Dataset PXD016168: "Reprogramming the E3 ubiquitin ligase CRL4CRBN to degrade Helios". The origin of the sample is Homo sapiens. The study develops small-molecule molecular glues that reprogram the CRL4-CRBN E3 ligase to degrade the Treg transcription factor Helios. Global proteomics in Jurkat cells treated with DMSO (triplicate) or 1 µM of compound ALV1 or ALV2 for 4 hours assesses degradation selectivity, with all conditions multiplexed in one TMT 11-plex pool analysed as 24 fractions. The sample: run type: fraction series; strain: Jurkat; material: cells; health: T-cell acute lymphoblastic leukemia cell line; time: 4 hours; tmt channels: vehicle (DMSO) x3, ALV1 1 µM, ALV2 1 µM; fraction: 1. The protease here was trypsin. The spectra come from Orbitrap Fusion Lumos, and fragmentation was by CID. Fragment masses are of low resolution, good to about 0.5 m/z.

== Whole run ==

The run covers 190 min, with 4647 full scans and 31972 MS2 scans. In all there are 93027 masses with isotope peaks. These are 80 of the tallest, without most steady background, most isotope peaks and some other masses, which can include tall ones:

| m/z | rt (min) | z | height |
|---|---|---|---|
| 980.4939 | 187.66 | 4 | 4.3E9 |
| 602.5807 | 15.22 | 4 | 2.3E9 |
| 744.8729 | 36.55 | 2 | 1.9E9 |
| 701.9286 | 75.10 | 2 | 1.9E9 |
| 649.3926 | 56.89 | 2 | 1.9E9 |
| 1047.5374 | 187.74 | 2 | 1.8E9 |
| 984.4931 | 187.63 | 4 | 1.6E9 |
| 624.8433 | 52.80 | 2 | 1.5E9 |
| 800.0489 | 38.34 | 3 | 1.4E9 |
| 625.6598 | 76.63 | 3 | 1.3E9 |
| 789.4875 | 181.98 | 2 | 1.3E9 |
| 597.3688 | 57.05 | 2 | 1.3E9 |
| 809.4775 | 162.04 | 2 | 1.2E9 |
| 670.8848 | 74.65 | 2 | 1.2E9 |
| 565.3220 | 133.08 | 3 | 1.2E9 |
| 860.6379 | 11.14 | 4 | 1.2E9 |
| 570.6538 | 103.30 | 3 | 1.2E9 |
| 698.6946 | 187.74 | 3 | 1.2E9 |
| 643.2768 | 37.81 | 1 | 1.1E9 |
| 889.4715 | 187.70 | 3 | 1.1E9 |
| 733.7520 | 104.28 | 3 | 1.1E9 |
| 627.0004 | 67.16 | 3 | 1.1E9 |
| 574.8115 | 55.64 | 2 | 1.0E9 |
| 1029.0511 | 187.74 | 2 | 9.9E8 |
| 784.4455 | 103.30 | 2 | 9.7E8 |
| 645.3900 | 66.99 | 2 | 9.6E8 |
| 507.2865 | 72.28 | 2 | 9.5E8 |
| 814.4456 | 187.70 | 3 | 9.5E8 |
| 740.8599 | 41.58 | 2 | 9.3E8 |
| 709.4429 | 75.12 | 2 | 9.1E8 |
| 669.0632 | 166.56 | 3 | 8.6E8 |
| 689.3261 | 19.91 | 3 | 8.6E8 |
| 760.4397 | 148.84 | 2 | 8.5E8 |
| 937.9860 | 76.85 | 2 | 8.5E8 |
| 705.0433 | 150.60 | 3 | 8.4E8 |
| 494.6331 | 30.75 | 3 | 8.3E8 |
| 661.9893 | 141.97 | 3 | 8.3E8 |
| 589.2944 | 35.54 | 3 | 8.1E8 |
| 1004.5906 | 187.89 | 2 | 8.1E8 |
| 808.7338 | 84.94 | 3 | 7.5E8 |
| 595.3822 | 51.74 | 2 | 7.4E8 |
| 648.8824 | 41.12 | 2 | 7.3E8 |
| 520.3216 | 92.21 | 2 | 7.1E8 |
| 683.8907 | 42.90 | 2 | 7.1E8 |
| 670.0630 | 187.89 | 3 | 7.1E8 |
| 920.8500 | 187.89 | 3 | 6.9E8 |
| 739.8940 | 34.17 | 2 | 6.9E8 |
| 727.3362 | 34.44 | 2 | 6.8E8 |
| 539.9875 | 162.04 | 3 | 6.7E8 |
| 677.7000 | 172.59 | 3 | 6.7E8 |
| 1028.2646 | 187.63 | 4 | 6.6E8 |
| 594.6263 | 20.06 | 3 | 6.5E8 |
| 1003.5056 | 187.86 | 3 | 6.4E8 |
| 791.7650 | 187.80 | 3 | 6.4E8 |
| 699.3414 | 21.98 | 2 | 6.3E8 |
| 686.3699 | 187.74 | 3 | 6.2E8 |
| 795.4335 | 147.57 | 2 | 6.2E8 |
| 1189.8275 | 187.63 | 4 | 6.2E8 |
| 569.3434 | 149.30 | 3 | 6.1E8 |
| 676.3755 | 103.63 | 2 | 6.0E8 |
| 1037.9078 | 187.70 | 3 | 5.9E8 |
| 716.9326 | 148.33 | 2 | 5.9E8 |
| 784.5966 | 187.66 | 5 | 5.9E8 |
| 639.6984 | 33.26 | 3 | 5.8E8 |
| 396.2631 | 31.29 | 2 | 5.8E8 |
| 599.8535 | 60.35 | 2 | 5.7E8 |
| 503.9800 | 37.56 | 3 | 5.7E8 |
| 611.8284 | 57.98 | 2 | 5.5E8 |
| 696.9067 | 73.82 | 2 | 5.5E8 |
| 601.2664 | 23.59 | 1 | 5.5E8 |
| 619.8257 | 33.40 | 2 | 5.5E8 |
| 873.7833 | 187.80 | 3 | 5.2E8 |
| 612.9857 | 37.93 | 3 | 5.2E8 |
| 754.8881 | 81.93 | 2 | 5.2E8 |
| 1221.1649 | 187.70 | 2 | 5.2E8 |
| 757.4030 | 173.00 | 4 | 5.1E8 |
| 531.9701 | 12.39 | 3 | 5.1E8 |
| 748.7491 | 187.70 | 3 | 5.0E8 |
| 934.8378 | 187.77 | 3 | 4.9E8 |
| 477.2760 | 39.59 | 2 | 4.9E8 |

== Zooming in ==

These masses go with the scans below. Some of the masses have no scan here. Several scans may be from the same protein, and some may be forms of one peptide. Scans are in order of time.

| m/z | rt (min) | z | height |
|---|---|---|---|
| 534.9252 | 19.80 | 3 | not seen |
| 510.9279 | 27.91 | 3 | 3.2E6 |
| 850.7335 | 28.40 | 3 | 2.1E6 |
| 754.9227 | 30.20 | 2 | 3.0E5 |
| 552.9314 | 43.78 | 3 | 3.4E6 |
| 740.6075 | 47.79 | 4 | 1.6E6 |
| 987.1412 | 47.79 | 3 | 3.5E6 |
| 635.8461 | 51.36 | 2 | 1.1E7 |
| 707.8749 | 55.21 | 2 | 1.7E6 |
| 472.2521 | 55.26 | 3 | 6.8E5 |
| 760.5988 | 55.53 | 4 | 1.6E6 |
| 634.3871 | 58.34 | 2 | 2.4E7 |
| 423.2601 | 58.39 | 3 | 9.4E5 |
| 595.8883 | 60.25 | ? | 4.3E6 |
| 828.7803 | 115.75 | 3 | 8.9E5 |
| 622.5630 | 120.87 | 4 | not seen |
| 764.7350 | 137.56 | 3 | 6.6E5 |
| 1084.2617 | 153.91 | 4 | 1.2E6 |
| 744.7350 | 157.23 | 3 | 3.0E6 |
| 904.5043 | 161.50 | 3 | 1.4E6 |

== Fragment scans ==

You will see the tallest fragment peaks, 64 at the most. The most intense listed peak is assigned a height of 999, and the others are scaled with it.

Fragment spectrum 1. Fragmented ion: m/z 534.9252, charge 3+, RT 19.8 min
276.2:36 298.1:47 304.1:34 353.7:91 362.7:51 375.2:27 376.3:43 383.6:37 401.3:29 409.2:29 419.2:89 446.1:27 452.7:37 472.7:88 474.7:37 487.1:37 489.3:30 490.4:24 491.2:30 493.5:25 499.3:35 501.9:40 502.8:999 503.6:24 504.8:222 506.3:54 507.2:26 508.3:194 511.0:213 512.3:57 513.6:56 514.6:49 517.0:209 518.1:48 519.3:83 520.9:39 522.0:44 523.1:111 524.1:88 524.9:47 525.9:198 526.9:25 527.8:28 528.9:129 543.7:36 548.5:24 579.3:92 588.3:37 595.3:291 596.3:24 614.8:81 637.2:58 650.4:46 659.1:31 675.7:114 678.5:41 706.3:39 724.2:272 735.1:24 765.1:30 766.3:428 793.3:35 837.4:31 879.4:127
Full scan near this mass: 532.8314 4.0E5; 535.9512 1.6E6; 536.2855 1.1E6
Match: [TMT6plex]-YDEELEGERPH
Assignment confidence: very strong
Protein: U4/U6.U5 tri-snRNP-associated protein 1 (SART1, O43290)
Fragment annotation:
766.3  b4
595.3  y5
724.2  y6 or b10^2+
504.8  b6^2+
508.3  b2
528.9  p-H2O^3+
879.4  b5
675.7  b9^2+
353.7  y6-H2O^2+
419.2  y7^2+
637.2  b3
362.7  y6^2+
298.1  y5^2+
837.4  y7
409.2  y3
596.3  y5 M+1

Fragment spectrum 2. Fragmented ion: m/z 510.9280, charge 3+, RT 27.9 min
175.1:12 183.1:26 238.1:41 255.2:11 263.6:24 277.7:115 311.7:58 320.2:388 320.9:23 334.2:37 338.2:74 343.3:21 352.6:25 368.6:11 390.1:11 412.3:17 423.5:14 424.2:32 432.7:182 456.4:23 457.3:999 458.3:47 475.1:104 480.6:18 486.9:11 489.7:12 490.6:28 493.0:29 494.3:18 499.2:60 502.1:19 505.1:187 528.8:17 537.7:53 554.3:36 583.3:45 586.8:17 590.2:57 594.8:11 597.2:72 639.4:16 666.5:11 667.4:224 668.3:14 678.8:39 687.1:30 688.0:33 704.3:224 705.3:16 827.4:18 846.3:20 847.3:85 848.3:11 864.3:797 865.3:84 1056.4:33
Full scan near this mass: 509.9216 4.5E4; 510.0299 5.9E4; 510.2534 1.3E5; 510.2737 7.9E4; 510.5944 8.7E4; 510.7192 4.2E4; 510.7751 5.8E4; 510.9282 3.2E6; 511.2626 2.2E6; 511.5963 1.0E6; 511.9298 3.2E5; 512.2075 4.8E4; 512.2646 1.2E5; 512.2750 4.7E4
Match: [TMT6plex]-INPIC[Carbamidomethyl]NDHYR
Assignment confidence: very strong
Protein: Lymphokine-activated killer T-cell-originated protein kinase (PBK, Q96KB5)
Fragment annotation:
457.3  b2
864.3  y6
320.2  y2-H2O
704.3  y5
667.4  b4
505.1  p-H2O^3+
432.7  y6^2+
277.7  b3^2+
475.1  y3
847.3  y6-NH3
865.3  y6 M+1
338.2  y2
597.2  b8^2+
590.2  y4
537.7  y8^2+
238.1  y3^2+
678.8  b9^2+
554.3  b3
352.6  y5^2+
343.3  b1
846.3  y6-H2O
827.4  b5
705.3  y5 M+1
668.3  b4 M+1
848.3  y6-NH3 M+1

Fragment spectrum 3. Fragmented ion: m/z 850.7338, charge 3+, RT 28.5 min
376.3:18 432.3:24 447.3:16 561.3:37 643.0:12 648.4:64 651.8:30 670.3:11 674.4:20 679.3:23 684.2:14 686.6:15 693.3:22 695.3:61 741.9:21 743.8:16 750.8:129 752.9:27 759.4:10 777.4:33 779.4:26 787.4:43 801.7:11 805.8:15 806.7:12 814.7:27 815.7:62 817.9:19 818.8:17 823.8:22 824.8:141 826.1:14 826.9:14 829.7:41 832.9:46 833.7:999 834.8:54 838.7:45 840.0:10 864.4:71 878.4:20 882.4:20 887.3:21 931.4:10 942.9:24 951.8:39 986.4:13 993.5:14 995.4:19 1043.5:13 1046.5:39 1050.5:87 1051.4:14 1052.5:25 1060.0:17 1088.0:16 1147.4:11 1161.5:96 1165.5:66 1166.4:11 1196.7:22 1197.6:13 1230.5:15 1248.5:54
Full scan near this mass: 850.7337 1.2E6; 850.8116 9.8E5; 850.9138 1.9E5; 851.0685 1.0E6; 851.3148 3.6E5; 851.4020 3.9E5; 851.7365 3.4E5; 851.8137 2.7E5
Match: [TMT6plex]-SDELLGSDDSHDGESESNAK[TMT6plex]
Assignment confidence: very strong
Protein: Breast cancer type 1 susceptibility protein (BRCA1, P38398)
Fragment annotation:
750.8  b12^2+
1161.5  b9
1050.5  y8
864.4  y6
1165.5  y9
648.4  y4
695.3  y11^2+
1248.5  b10
787.4  b5
951.8  b16^2+
1046.5  b8
777.4  y5
651.8  y10^2+
752.9  y12^2+
779.4  b13^2+
1052.5  b18^2+
942.9  b16-H2O^2+
432.3  b2
693.3  b11^2+
887.3  b15^2+
741.9  b12-H2O^2+
674.4  b4
1051.4  y8 M+1
1166.4  y9 M+1

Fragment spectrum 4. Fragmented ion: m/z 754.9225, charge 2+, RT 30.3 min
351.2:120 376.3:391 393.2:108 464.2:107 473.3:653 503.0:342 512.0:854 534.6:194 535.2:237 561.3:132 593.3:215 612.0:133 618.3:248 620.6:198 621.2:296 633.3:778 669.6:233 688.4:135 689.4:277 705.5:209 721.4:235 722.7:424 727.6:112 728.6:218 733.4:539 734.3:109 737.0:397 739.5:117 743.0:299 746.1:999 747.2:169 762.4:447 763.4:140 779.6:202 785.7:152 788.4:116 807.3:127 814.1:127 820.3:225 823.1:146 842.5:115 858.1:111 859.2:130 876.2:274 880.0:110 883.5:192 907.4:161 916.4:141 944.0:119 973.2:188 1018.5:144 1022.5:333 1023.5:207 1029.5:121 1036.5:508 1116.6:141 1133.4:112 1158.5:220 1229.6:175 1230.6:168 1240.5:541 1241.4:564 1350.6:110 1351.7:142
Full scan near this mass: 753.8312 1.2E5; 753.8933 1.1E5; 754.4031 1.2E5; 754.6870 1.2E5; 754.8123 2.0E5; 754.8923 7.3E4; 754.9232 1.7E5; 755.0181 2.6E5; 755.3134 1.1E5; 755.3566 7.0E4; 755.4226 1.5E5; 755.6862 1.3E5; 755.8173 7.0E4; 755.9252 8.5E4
Match: [TMT6plex]-YAEQVSEPK[TMT6plex]
Assignment confidence: very strong
Protein: Zinc finger and BTB domain-containing protein 49 (ZBTB49, Q6ZSB9)
Fragment annotation:
746.1  p-H2O^2+
473.3  y2
1036.5  b7
376.3  y1
689.4  y4
721.4  b4
820.3  b5
593.3  b3
907.4  b6
1018.5  b7-H2O
1116.6  y8
916.4  y6
788.4  y5
1133.4  b8
393.2  b1
464.2  b2

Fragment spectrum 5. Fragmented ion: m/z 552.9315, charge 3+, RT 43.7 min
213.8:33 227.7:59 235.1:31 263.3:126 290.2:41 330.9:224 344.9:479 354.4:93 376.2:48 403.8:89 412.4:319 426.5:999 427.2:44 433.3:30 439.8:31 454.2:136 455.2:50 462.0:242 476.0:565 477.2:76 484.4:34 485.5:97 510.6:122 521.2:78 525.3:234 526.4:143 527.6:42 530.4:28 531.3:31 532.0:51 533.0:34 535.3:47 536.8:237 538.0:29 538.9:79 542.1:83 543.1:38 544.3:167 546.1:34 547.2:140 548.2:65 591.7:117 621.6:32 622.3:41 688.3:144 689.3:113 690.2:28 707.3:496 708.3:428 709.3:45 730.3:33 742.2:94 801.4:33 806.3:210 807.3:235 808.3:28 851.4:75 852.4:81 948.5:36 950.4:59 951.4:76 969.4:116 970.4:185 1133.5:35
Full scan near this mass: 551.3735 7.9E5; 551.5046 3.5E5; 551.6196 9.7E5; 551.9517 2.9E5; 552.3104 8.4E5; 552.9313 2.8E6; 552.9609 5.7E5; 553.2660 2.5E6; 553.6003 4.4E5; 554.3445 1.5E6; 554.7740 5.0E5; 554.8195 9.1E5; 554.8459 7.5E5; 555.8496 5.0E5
Match: [TMT6plex]-SHAYYVC[Carbamidomethyl]AWDR
Assignment confidence: very strong
Protein: Myeloid-associated differentiation marker (MYADM, Q96S97)
Fragment annotation:
426.5  b5^2+
476.0  b6^2+
707.3  y5
344.9  b4^2+
525.3  b3
806.3  y6
688.3  b4
547.2  y4
454.2  b2
263.3  b3^2+
591.7  b8^2+
969.4  y7
485.5  y7^2+
742.2  b10^2+
354.4  y5^2+
403.8  y6^2+
951.4  y7-H2O
851.4  b5
548.2  y4 M+1
950.4  b6
227.7  b2^2+
455.2  b2 M+1
290.2  y2

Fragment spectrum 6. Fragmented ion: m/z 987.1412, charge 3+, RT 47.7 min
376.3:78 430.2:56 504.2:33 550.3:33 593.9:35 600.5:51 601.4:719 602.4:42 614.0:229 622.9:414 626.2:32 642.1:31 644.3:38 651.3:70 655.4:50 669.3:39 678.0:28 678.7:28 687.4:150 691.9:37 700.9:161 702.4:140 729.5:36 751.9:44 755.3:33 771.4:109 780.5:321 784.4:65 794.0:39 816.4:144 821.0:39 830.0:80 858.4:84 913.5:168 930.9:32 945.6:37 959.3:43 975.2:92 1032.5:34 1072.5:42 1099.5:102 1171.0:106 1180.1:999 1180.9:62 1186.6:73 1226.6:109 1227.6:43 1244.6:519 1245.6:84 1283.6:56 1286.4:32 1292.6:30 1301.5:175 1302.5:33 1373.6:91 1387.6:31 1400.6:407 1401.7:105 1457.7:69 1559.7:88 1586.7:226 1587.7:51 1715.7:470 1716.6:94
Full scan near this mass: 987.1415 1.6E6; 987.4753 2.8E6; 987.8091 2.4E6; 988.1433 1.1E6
Match: [TMT6plex]-VTPQEEADSDVGEEPDSENTPQK[TMT6plex]
Assignment confidence: very strong
Protein: FYVE, RhoGEF and PH domain-containing protein 3 (FGD3, Q5JSP0)
Fragment annotation:
1180.1  b20^2+
601.4  y3
1244.6  y9
1715.7  b14
622.9  y9^2+
1400.6  b11
780.5  y12^2+
1586.7  b13
1301.5  b10
913.5  b6
700.9  b11^2+
687.4  y10^2+
816.4  y5
702.4  y4
1226.6  y9-H2O
771.4  y12-H2O^2+
1171.0  b20-H2O^2+
1401.7  b11 M+1
1099.5  b8
1716.6  b14 M+1
1373.6  y10
1559.7  y12
858.4  b14^2+
1245.6  y9 M+1
830.0  y13^2+
376.3  y1
1186.6  b9
1457.7  b12
784.4  b5
430.2  b2
1587.7  b13 M+1
655.4  b4
751.9  y11^2+
1072.5  b18^2+
602.4  y3 M+1
794.0  b13^2+
821.0  y13-H2O^2+
945.6  y6
691.9  b11-H2O^2+
729.5  b12^2+
1032.5  y7
1302.5  b10 M+1
504.2  y2
930.9  y15^2+
1292.6  b22^2+

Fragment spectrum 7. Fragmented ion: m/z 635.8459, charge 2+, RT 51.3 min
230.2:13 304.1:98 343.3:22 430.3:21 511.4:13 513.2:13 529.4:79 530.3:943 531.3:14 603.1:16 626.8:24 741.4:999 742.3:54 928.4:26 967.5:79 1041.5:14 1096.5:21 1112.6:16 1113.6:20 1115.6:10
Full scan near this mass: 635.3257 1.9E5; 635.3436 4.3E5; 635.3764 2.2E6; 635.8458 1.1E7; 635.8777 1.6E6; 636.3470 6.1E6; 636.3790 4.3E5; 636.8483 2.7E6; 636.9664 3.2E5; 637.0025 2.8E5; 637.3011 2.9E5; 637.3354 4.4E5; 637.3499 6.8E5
Match: [TMT6plex]-LSVPDPEER
Assignment confidence: very strong
Protein: FYVE, RhoGEF and PH domain-containing protein 3 (FGD3, Q5JSP0)
Fragment annotation:
741.4  b5
530.3  y4
304.1  y2
529.4  b3
967.5  b7
928.4  y8
626.8  p-H2O^2+
343.3  b1
1096.5  b8
430.3  b2
531.3  y4 M+1
511.4  b3-H2O
513.2  y4-NH3

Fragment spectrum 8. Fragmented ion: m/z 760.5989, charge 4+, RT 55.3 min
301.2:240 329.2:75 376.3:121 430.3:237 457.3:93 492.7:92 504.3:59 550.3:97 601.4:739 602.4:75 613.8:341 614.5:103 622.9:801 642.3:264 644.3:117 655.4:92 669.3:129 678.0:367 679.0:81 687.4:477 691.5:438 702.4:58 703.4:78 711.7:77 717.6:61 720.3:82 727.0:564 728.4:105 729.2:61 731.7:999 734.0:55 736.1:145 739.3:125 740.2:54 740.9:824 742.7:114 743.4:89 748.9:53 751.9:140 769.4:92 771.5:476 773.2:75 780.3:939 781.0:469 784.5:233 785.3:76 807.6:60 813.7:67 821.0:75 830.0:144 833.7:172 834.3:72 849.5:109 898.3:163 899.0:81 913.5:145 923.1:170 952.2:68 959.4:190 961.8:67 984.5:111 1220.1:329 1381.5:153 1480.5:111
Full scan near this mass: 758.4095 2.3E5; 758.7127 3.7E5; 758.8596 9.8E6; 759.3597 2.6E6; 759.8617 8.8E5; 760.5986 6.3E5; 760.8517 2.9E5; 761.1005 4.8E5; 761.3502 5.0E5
Against scan 6, the neutral mass is about 79.96 Da heavier. The peaks in common include scan 6's y2, y3, y4, y9^2+, y10^2+, y11^2+, y12^2+ and y13^2+. Shifted by that mass, divided by the ion's charge: that scan's b10 to 1381.5, b11 to 1480.5, b11^2+ to 740.9, b12^2+ to 769.4, b13^2+ to 833.7.
Match: [TMT6plex]-VTPQEEADS[Phospho]DVGEEPDSENTPQK[TMT6plex]
Assignment confidence: strong
Protein: FYVE, RhoGEF and PH domain-containing protein 3 (FGD3, Q5JSP0)
Fragment annotation:
731.7  b11-H2O^2+
780.3  y12^2+
740.9  b11^2+
622.9  y9^2+
601.4  y3
687.4  y10^2+
771.5  y12-H2O^2+
1220.1  b20^2+
301.2  y3^2+ or a1
430.3  b2
784.5  b5
833.7  b13^2+
898.3  b14^2+
1381.5  b10
736.1  p-H3PO4^4+
913.5  b6
830.0  y13^2+
751.9  y11^2+
376.3  y1
1480.5  b11
984.5  b7
849.5  b14-H3PO4^2+
550.3  b8^2+
457.3  b6^2+
655.4  b4
769.4  b12^2+
492.7  b7^2+
720.3  b12-H3PO4^2+
785.3  b5 M+1
329.2  b1
821.0  y13-H2O^2+
602.4  y3 M+1
961.8  y15-H2O^2+
504.3  y2
702.4  y4

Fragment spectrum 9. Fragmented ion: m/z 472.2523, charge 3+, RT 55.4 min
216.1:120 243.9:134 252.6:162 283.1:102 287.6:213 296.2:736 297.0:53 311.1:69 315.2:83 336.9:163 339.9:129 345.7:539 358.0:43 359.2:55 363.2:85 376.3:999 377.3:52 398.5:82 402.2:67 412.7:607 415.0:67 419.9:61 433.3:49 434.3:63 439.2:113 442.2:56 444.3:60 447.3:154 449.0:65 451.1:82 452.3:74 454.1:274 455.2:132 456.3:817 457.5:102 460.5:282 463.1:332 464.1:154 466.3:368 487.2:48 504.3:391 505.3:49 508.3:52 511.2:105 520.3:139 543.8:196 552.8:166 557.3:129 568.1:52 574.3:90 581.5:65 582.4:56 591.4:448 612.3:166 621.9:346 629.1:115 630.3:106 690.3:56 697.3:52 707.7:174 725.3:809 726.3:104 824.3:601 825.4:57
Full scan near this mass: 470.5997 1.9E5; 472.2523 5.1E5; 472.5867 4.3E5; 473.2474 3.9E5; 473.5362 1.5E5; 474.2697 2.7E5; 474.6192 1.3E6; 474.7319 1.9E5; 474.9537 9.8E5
Match: FYDDAIVSQK[TMT6plex]
Assignment confidence: very strong
Protein: U5 small nuclear ribonucleoprotein 200 kDa helicase (SNRNP200, O75643)
Fragment annotation:
376.3  y1
456.3  b8^2+
725.3  b6
296.2  y3^2+
412.7  b7^2+
824.3  b7
345.7  y4^2+
591.4  y3
504.3  y2
466.3  p-H2O^3+
552.8  y8^2+
612.3  b5
252.6  y2^2+
447.3  b8-H2O^2+
520.3  b9^2+
511.2  b9-H2O^2+
726.3  b6 M+1
283.1  a2
574.3  y3-NH3
363.2  b6^2+
311.1  b2
402.2  y5^2+
825.4  b7 M+1
690.3  y4
359.2  y1-NH3
377.3  y1 M+1
505.3  y2 M+1
487.2  y2-NH3

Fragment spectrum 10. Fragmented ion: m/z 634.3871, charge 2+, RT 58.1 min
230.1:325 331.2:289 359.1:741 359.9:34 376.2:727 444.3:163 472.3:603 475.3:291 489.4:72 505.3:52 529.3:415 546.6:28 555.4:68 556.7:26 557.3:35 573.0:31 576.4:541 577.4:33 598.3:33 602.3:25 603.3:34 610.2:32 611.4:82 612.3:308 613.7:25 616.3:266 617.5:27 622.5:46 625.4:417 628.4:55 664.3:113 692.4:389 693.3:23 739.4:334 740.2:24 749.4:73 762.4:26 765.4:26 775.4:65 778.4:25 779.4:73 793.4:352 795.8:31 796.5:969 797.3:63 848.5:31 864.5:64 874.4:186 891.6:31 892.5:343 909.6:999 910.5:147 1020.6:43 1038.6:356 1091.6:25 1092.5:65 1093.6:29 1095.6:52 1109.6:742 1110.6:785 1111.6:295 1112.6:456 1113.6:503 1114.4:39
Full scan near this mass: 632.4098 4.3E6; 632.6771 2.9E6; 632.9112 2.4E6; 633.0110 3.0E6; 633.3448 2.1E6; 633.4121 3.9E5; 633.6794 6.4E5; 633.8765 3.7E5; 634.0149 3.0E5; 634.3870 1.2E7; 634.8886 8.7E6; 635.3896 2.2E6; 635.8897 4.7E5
Match: [TMT6plex]-ELGYTVK[TMT6plex]
Assignment confidence: very strong
Protein: Alpha-2-macroglobulin receptor-associated protein (LRPAP1, P30533)
Fragment annotation:
909.6  y6
796.5  y5
359.1  b1
376.2  y1
472.3  b2
576.4  y3
625.4  p-H2O^2+
529.3  b3
692.4  b4
793.4  b5
892.5  b6
739.4  y4
475.3  y2
331.2  a1
874.4  b6-H2O
444.3  a2
910.5  y6 M+1
664.3  a4
779.4  y5-NH3
775.4  b5-H2O
864.5  a6
797.3  y5 M+1
577.4  y3 M+1
891.6  y6-H2O
765.4  a5
778.4  y5-H2O
740.2  y4 M+1
693.3  b4 M+1

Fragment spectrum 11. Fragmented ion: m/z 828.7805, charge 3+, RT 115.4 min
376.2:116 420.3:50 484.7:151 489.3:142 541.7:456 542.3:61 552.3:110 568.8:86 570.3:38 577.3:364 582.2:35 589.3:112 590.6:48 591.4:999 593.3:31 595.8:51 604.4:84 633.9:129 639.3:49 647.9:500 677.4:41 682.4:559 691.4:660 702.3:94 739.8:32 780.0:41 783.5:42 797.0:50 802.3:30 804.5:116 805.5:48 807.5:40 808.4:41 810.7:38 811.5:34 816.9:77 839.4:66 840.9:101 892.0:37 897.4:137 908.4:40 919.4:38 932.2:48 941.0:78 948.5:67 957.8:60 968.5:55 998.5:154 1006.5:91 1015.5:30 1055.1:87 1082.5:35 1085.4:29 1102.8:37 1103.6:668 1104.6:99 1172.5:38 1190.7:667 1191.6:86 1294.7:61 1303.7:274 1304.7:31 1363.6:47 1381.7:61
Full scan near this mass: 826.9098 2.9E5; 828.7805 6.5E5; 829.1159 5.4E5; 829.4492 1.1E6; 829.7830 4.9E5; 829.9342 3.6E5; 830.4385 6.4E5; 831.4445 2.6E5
Match: [TMT6plex]-TEEIHENVISPSDLSDIK[TMT6plex]
Assignment confidence: very strong
Protein: Alpha-2-macroglobulin receptor-associated protein (LRPAP1, P30533)
Fragment annotation:
591.4  b8^2+
1103.6  y8
1190.7  y9
691.4  y4
682.4  b10-H2O^2+
647.9  b9^2+
541.7  b7^2+
1303.7  y10
998.5  b16^2+
484.7  b6^2+
489.3  y2
897.4  b14^2+
376.2  y1
804.5  y5
589.3  b3
552.3  y8^2+
840.9  b13^2+
1104.6  y8 M+1
702.3  b4
1006.5  y7
1055.1  b17^2+
1191.6  y9 M+1
604.4  y3
941.0  b15^2+
948.5  y15^2+
839.4  b5
1381.7  b10
1294.7  b9
968.5  b6
595.8  y9^2+
420.3  b5^2+
805.5  y5 M+1
1363.6  b10-H2O
783.5  b12^2+
919.4  y6
892.0  y14^2+
1082.5  b7
739.8  b11^2+
1304.7  y10 M+1

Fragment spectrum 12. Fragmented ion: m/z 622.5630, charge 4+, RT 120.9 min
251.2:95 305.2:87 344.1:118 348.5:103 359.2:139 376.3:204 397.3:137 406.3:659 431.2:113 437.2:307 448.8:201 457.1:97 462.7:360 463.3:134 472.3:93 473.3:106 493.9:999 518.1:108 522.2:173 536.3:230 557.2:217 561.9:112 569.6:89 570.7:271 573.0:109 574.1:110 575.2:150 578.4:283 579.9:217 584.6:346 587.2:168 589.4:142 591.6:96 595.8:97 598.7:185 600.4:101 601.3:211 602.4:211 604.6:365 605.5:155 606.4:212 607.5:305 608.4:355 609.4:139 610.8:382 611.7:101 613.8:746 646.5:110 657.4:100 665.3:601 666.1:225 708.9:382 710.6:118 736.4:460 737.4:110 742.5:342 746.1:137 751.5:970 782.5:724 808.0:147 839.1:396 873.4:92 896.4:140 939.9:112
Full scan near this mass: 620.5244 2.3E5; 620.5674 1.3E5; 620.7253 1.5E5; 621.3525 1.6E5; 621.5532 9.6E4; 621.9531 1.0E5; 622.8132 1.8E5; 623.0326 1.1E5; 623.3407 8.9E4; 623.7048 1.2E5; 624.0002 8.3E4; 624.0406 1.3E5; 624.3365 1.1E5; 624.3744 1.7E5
Match: [TMT6plex]-EIHSDIFSPMDIHAFSQQR
Assignment confidence: very strong
Protein: Low-density lipoprotein receptor-related protein 6 (LRP6, O75581)
Fragment annotation:
493.9  y8^2+
751.5  b11^2+
782.5  y13^2+
406.3  b5^2+
665.3  y5 or y11^2+
736.4  y6
839.1  y14^2+
708.9  y12^2+
462.7  b6^2+
584.6  b13^3+
742.5  b11-H2O^2+
437.2  y7^2+
536.3  b7^2+
579.9  b8^2+
808.0  b12^2+
896.4  y15^2+
359.2  b1
431.2  y3
939.9  y16^2+
737.4  y6 M+1
518.1  y4
472.3  b2
873.4  y7
305.2  b3^2+

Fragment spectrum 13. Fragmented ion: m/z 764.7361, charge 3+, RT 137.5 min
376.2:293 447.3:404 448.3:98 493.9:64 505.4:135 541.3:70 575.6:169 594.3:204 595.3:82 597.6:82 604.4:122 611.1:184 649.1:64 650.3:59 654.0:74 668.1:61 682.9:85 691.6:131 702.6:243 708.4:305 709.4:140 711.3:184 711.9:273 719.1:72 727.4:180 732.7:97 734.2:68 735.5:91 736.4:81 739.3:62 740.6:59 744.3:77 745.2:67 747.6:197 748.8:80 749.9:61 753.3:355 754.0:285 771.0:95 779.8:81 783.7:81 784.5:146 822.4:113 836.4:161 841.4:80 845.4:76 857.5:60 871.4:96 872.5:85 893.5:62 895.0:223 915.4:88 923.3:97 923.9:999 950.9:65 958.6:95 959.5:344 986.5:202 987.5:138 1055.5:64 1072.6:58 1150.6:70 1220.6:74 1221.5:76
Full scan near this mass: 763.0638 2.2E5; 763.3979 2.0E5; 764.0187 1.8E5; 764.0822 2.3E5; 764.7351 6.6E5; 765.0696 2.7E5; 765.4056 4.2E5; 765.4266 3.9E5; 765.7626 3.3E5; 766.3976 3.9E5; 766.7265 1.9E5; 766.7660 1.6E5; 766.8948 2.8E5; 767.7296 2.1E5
Match: [TMT6plex]-QLDTGLEYANSYNFAK[TMT6plex]
Assignment confidence: very strong
Protein: Breast cancer type 1 susceptibility protein (BRCA1, P38398)
Fragment annotation:
923.9  b14^2+
447.3  y2
708.4  y4
376.2  y1
594.3  y3
986.5  b7
611.1  b9^2+
711.3  b11^2+
727.4  b5-NH3
575.6  b8^2+
709.4  y4 M+1
987.5  b7 M+1
448.3  y2 M+1
871.4  y5
595.3  y3 M+1
744.3  b5
1220.6  b9
654.0  y9^2+
1055.5  y7-NH3
857.5  b6
1072.6  y7

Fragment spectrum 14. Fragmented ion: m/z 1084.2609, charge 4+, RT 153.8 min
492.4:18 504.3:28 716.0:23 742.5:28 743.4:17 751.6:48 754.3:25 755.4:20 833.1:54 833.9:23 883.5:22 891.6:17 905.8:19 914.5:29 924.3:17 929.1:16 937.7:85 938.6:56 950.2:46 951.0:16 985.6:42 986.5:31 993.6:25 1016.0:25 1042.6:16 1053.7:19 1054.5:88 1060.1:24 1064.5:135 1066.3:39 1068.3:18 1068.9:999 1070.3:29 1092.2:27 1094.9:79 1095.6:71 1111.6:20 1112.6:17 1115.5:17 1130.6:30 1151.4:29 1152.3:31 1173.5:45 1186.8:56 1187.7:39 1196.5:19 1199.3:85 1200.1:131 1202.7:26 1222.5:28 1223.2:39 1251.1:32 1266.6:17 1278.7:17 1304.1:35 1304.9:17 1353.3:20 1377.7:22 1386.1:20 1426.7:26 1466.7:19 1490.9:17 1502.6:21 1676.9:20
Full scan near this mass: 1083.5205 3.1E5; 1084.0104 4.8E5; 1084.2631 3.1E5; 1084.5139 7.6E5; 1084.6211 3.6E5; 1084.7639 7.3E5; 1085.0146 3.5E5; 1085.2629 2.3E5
Match: [TMT6plex]-TFDESDFDDEAYYAALGTRPPINM[Oxidation]EELDESYQK[TMT6plex]
Assignment confidence: strong
Protein: Lymphokine-activated killer T-cell-originated protein kinase (PBK, Q96KB5)
Fragment annotation:
1054.5  b7-NH3
1199.3  b19^2+
504.3  y2
754.3  y4
883.5  y5

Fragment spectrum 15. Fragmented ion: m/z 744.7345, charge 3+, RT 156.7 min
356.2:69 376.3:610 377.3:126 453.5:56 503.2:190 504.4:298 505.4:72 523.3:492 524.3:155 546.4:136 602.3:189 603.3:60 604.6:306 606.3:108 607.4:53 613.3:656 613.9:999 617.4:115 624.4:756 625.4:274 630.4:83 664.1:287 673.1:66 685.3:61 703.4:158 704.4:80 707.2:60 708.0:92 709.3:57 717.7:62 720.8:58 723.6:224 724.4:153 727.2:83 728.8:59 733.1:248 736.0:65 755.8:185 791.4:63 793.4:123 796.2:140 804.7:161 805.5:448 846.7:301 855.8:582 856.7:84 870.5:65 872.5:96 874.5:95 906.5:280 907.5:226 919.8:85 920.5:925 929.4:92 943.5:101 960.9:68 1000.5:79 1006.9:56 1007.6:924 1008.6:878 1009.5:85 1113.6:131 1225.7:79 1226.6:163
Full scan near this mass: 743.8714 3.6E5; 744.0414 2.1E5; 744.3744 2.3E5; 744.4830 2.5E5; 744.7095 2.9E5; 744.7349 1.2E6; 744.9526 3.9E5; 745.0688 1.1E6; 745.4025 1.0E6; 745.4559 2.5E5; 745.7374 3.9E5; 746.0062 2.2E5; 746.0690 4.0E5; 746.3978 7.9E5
Match: [TMT6plex]-LASEYLTPEEM[Oxidation]VTFK[TMT6plex]
Assignment confidence: very strong
Protein: U4/U6.U5 tri-snRNP-associated protein 1 (SART1, O43290)
Fragment annotation:
1007.6  b7
624.4  y3
613.3  y8^2+
376.3  y1
855.8  b13^2+
523.3  y2
846.7  b13-H2O^2+
504.4  b7^2+
664.1  y9^2+
906.5  b6
625.4  y3 M+1
723.6  y4
755.8  b11^2+
524.3  y2 M+1
377.3  y1 M+1
793.4  b5
617.4  b9^2+
606.3  y3-H2O
929.4  b14^2+
630.4  b4
1225.7  y8
673.1  b10-H2O^2+
870.5  y5

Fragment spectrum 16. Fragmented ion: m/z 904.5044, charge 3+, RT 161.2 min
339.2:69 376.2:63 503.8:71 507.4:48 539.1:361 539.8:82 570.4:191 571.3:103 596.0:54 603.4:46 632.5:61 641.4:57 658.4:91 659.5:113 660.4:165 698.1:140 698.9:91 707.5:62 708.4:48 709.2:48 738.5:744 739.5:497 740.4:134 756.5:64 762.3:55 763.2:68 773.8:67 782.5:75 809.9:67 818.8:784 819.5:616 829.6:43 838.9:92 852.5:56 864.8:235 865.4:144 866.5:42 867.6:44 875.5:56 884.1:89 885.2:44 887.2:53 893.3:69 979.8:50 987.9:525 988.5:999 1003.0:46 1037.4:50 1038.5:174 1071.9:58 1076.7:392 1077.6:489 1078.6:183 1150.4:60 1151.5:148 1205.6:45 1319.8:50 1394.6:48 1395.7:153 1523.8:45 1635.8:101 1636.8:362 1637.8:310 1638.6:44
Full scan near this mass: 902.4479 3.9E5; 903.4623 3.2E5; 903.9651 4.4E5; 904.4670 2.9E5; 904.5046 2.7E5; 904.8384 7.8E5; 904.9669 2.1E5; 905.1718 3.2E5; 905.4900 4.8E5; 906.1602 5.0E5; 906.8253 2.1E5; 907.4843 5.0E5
Match: [TMT6plex]-SQYVC[Carbamidomethyl]QQTGLQIPQLPAPPK[TMT6plex]
Assignment confidence: strong
Protein: MICOS complex subunit MIC13 (MICOS13, Q5XKP0)
Fragment annotation:
818.8  b12^2+
738.5  y5
987.9  b15^2+
1076.7  y8
539.1  y8^2+
570.4  y3
698.1  b10^2+
659.5  y10^2+
1635.8  b12
376.2  y1
707.5  b4
641.4  y4
979.8  y7
1394.6  b10
1003.0  y16^2+

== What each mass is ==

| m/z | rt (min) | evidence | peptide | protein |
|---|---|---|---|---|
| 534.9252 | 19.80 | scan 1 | [TMT6plex]-YDEELEGERPH | SART1 |
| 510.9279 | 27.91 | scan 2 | [TMT6plex]-INPIC[Carbamidomethyl]NDHYR | PBK |
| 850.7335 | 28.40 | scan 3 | [TMT6plex]-SDELLGSDDSHDGESESNAK[TMT6plex] | BRCA1 |
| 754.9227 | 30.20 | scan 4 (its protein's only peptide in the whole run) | [TMT6plex]-YAEQVSEPK[TMT6plex] | ZBTB49 (rests on one peptide) |
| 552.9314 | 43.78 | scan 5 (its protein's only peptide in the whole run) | [TMT6plex]-SHAYYVC[Carbamidomethyl]AWDR | MYADM (rests on one peptide) |
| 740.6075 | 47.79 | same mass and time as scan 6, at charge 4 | [TMT6plex]-VTPQEEADSDVGEEPDSENTPQK[TMT6plex] | FGD3 |
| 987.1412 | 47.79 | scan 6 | [TMT6plex]-VTPQEEADSDVGEEPDSENTPQK[TMT6plex] | FGD3 |
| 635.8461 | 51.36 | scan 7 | [TMT6plex]-LSVPDPEER | FGD3 |
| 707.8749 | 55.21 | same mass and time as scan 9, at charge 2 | FYDDAIVSQK[TMT6plex] | SNRNP200 |
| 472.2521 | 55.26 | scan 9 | FYDDAIVSQK[TMT6plex] | SNRNP200 |
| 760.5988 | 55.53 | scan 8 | [TMT6plex]-VTPQEEADS[Phospho]DVGEEPDSENTPQK[TMT6plex] | FGD3 |
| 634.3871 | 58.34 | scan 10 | [TMT6plex]-ELGYTVK[TMT6plex] | LRPAP1 |
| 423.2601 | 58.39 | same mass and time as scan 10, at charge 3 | [TMT6plex]-ELGYTVK[TMT6plex] | LRPAP1 |
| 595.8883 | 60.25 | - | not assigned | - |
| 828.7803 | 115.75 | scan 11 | [TMT6plex]-TEEIHENVISPSDLSDIK[TMT6plex] | LRPAP1 |
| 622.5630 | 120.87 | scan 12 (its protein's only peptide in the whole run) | [TMT6plex]-EIHSDIFSPMDIHAFSQQR | LRP6 (rests on one peptide) |
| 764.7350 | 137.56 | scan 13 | [TMT6plex]-QLDTGLEYANSYNFAK[TMT6plex] | BRCA1 |
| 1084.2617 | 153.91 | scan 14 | [TMT6plex]-TFDESDFDDEAYYAALGTRPPINM[Oxidation]EELDESYQK[TMT6plex] | PBK |
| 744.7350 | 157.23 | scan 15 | [TMT6plex]-LASEYLTPEEM[Oxidation]VTFK[TMT6plex] | SART1 |
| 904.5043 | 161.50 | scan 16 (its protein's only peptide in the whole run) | [TMT6plex]-SQYVC[Carbamidomethyl]QQTGLQIPQLPAPPK[TMT6plex] | MICOS13 (rests on one peptide) |

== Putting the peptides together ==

- Scans 1 and 15: 2 peptides of U4/U6.U5 tri-snRNP-associated protein 1 (SART1, O43290). These scans cover residues 337-347 and 386-400 of its 800 residues.
- Scans 2 and 14: 2 peptides of Lymphokine-activated killer T-cell-originated protein kinase (PBK, Q96KB5). These scans cover residues 66-75 and 260-292 of its 322 residues.
- Scans 3 and 13: 2 peptides of Breast cancer type 1 susceptibility protein (BRCA1, P38398). These scans cover residues 94-109 and 389-408 of its 1863 residues.
- Scans 6, 7 and 8: 2 peptides of FYVE, RhoGEF and PH domain-containing protein 3 (FGD3, Q5JSP0). These scans cover residues 120-142 and 657-665 of its 725 residues.
- Scans 10 and 11: 2 peptides of Alpha-2-macroglobulin receptor-associated protein (LRPAP1, P30533). These scans cover residues 196-213 and 333-339 of its 357 residues.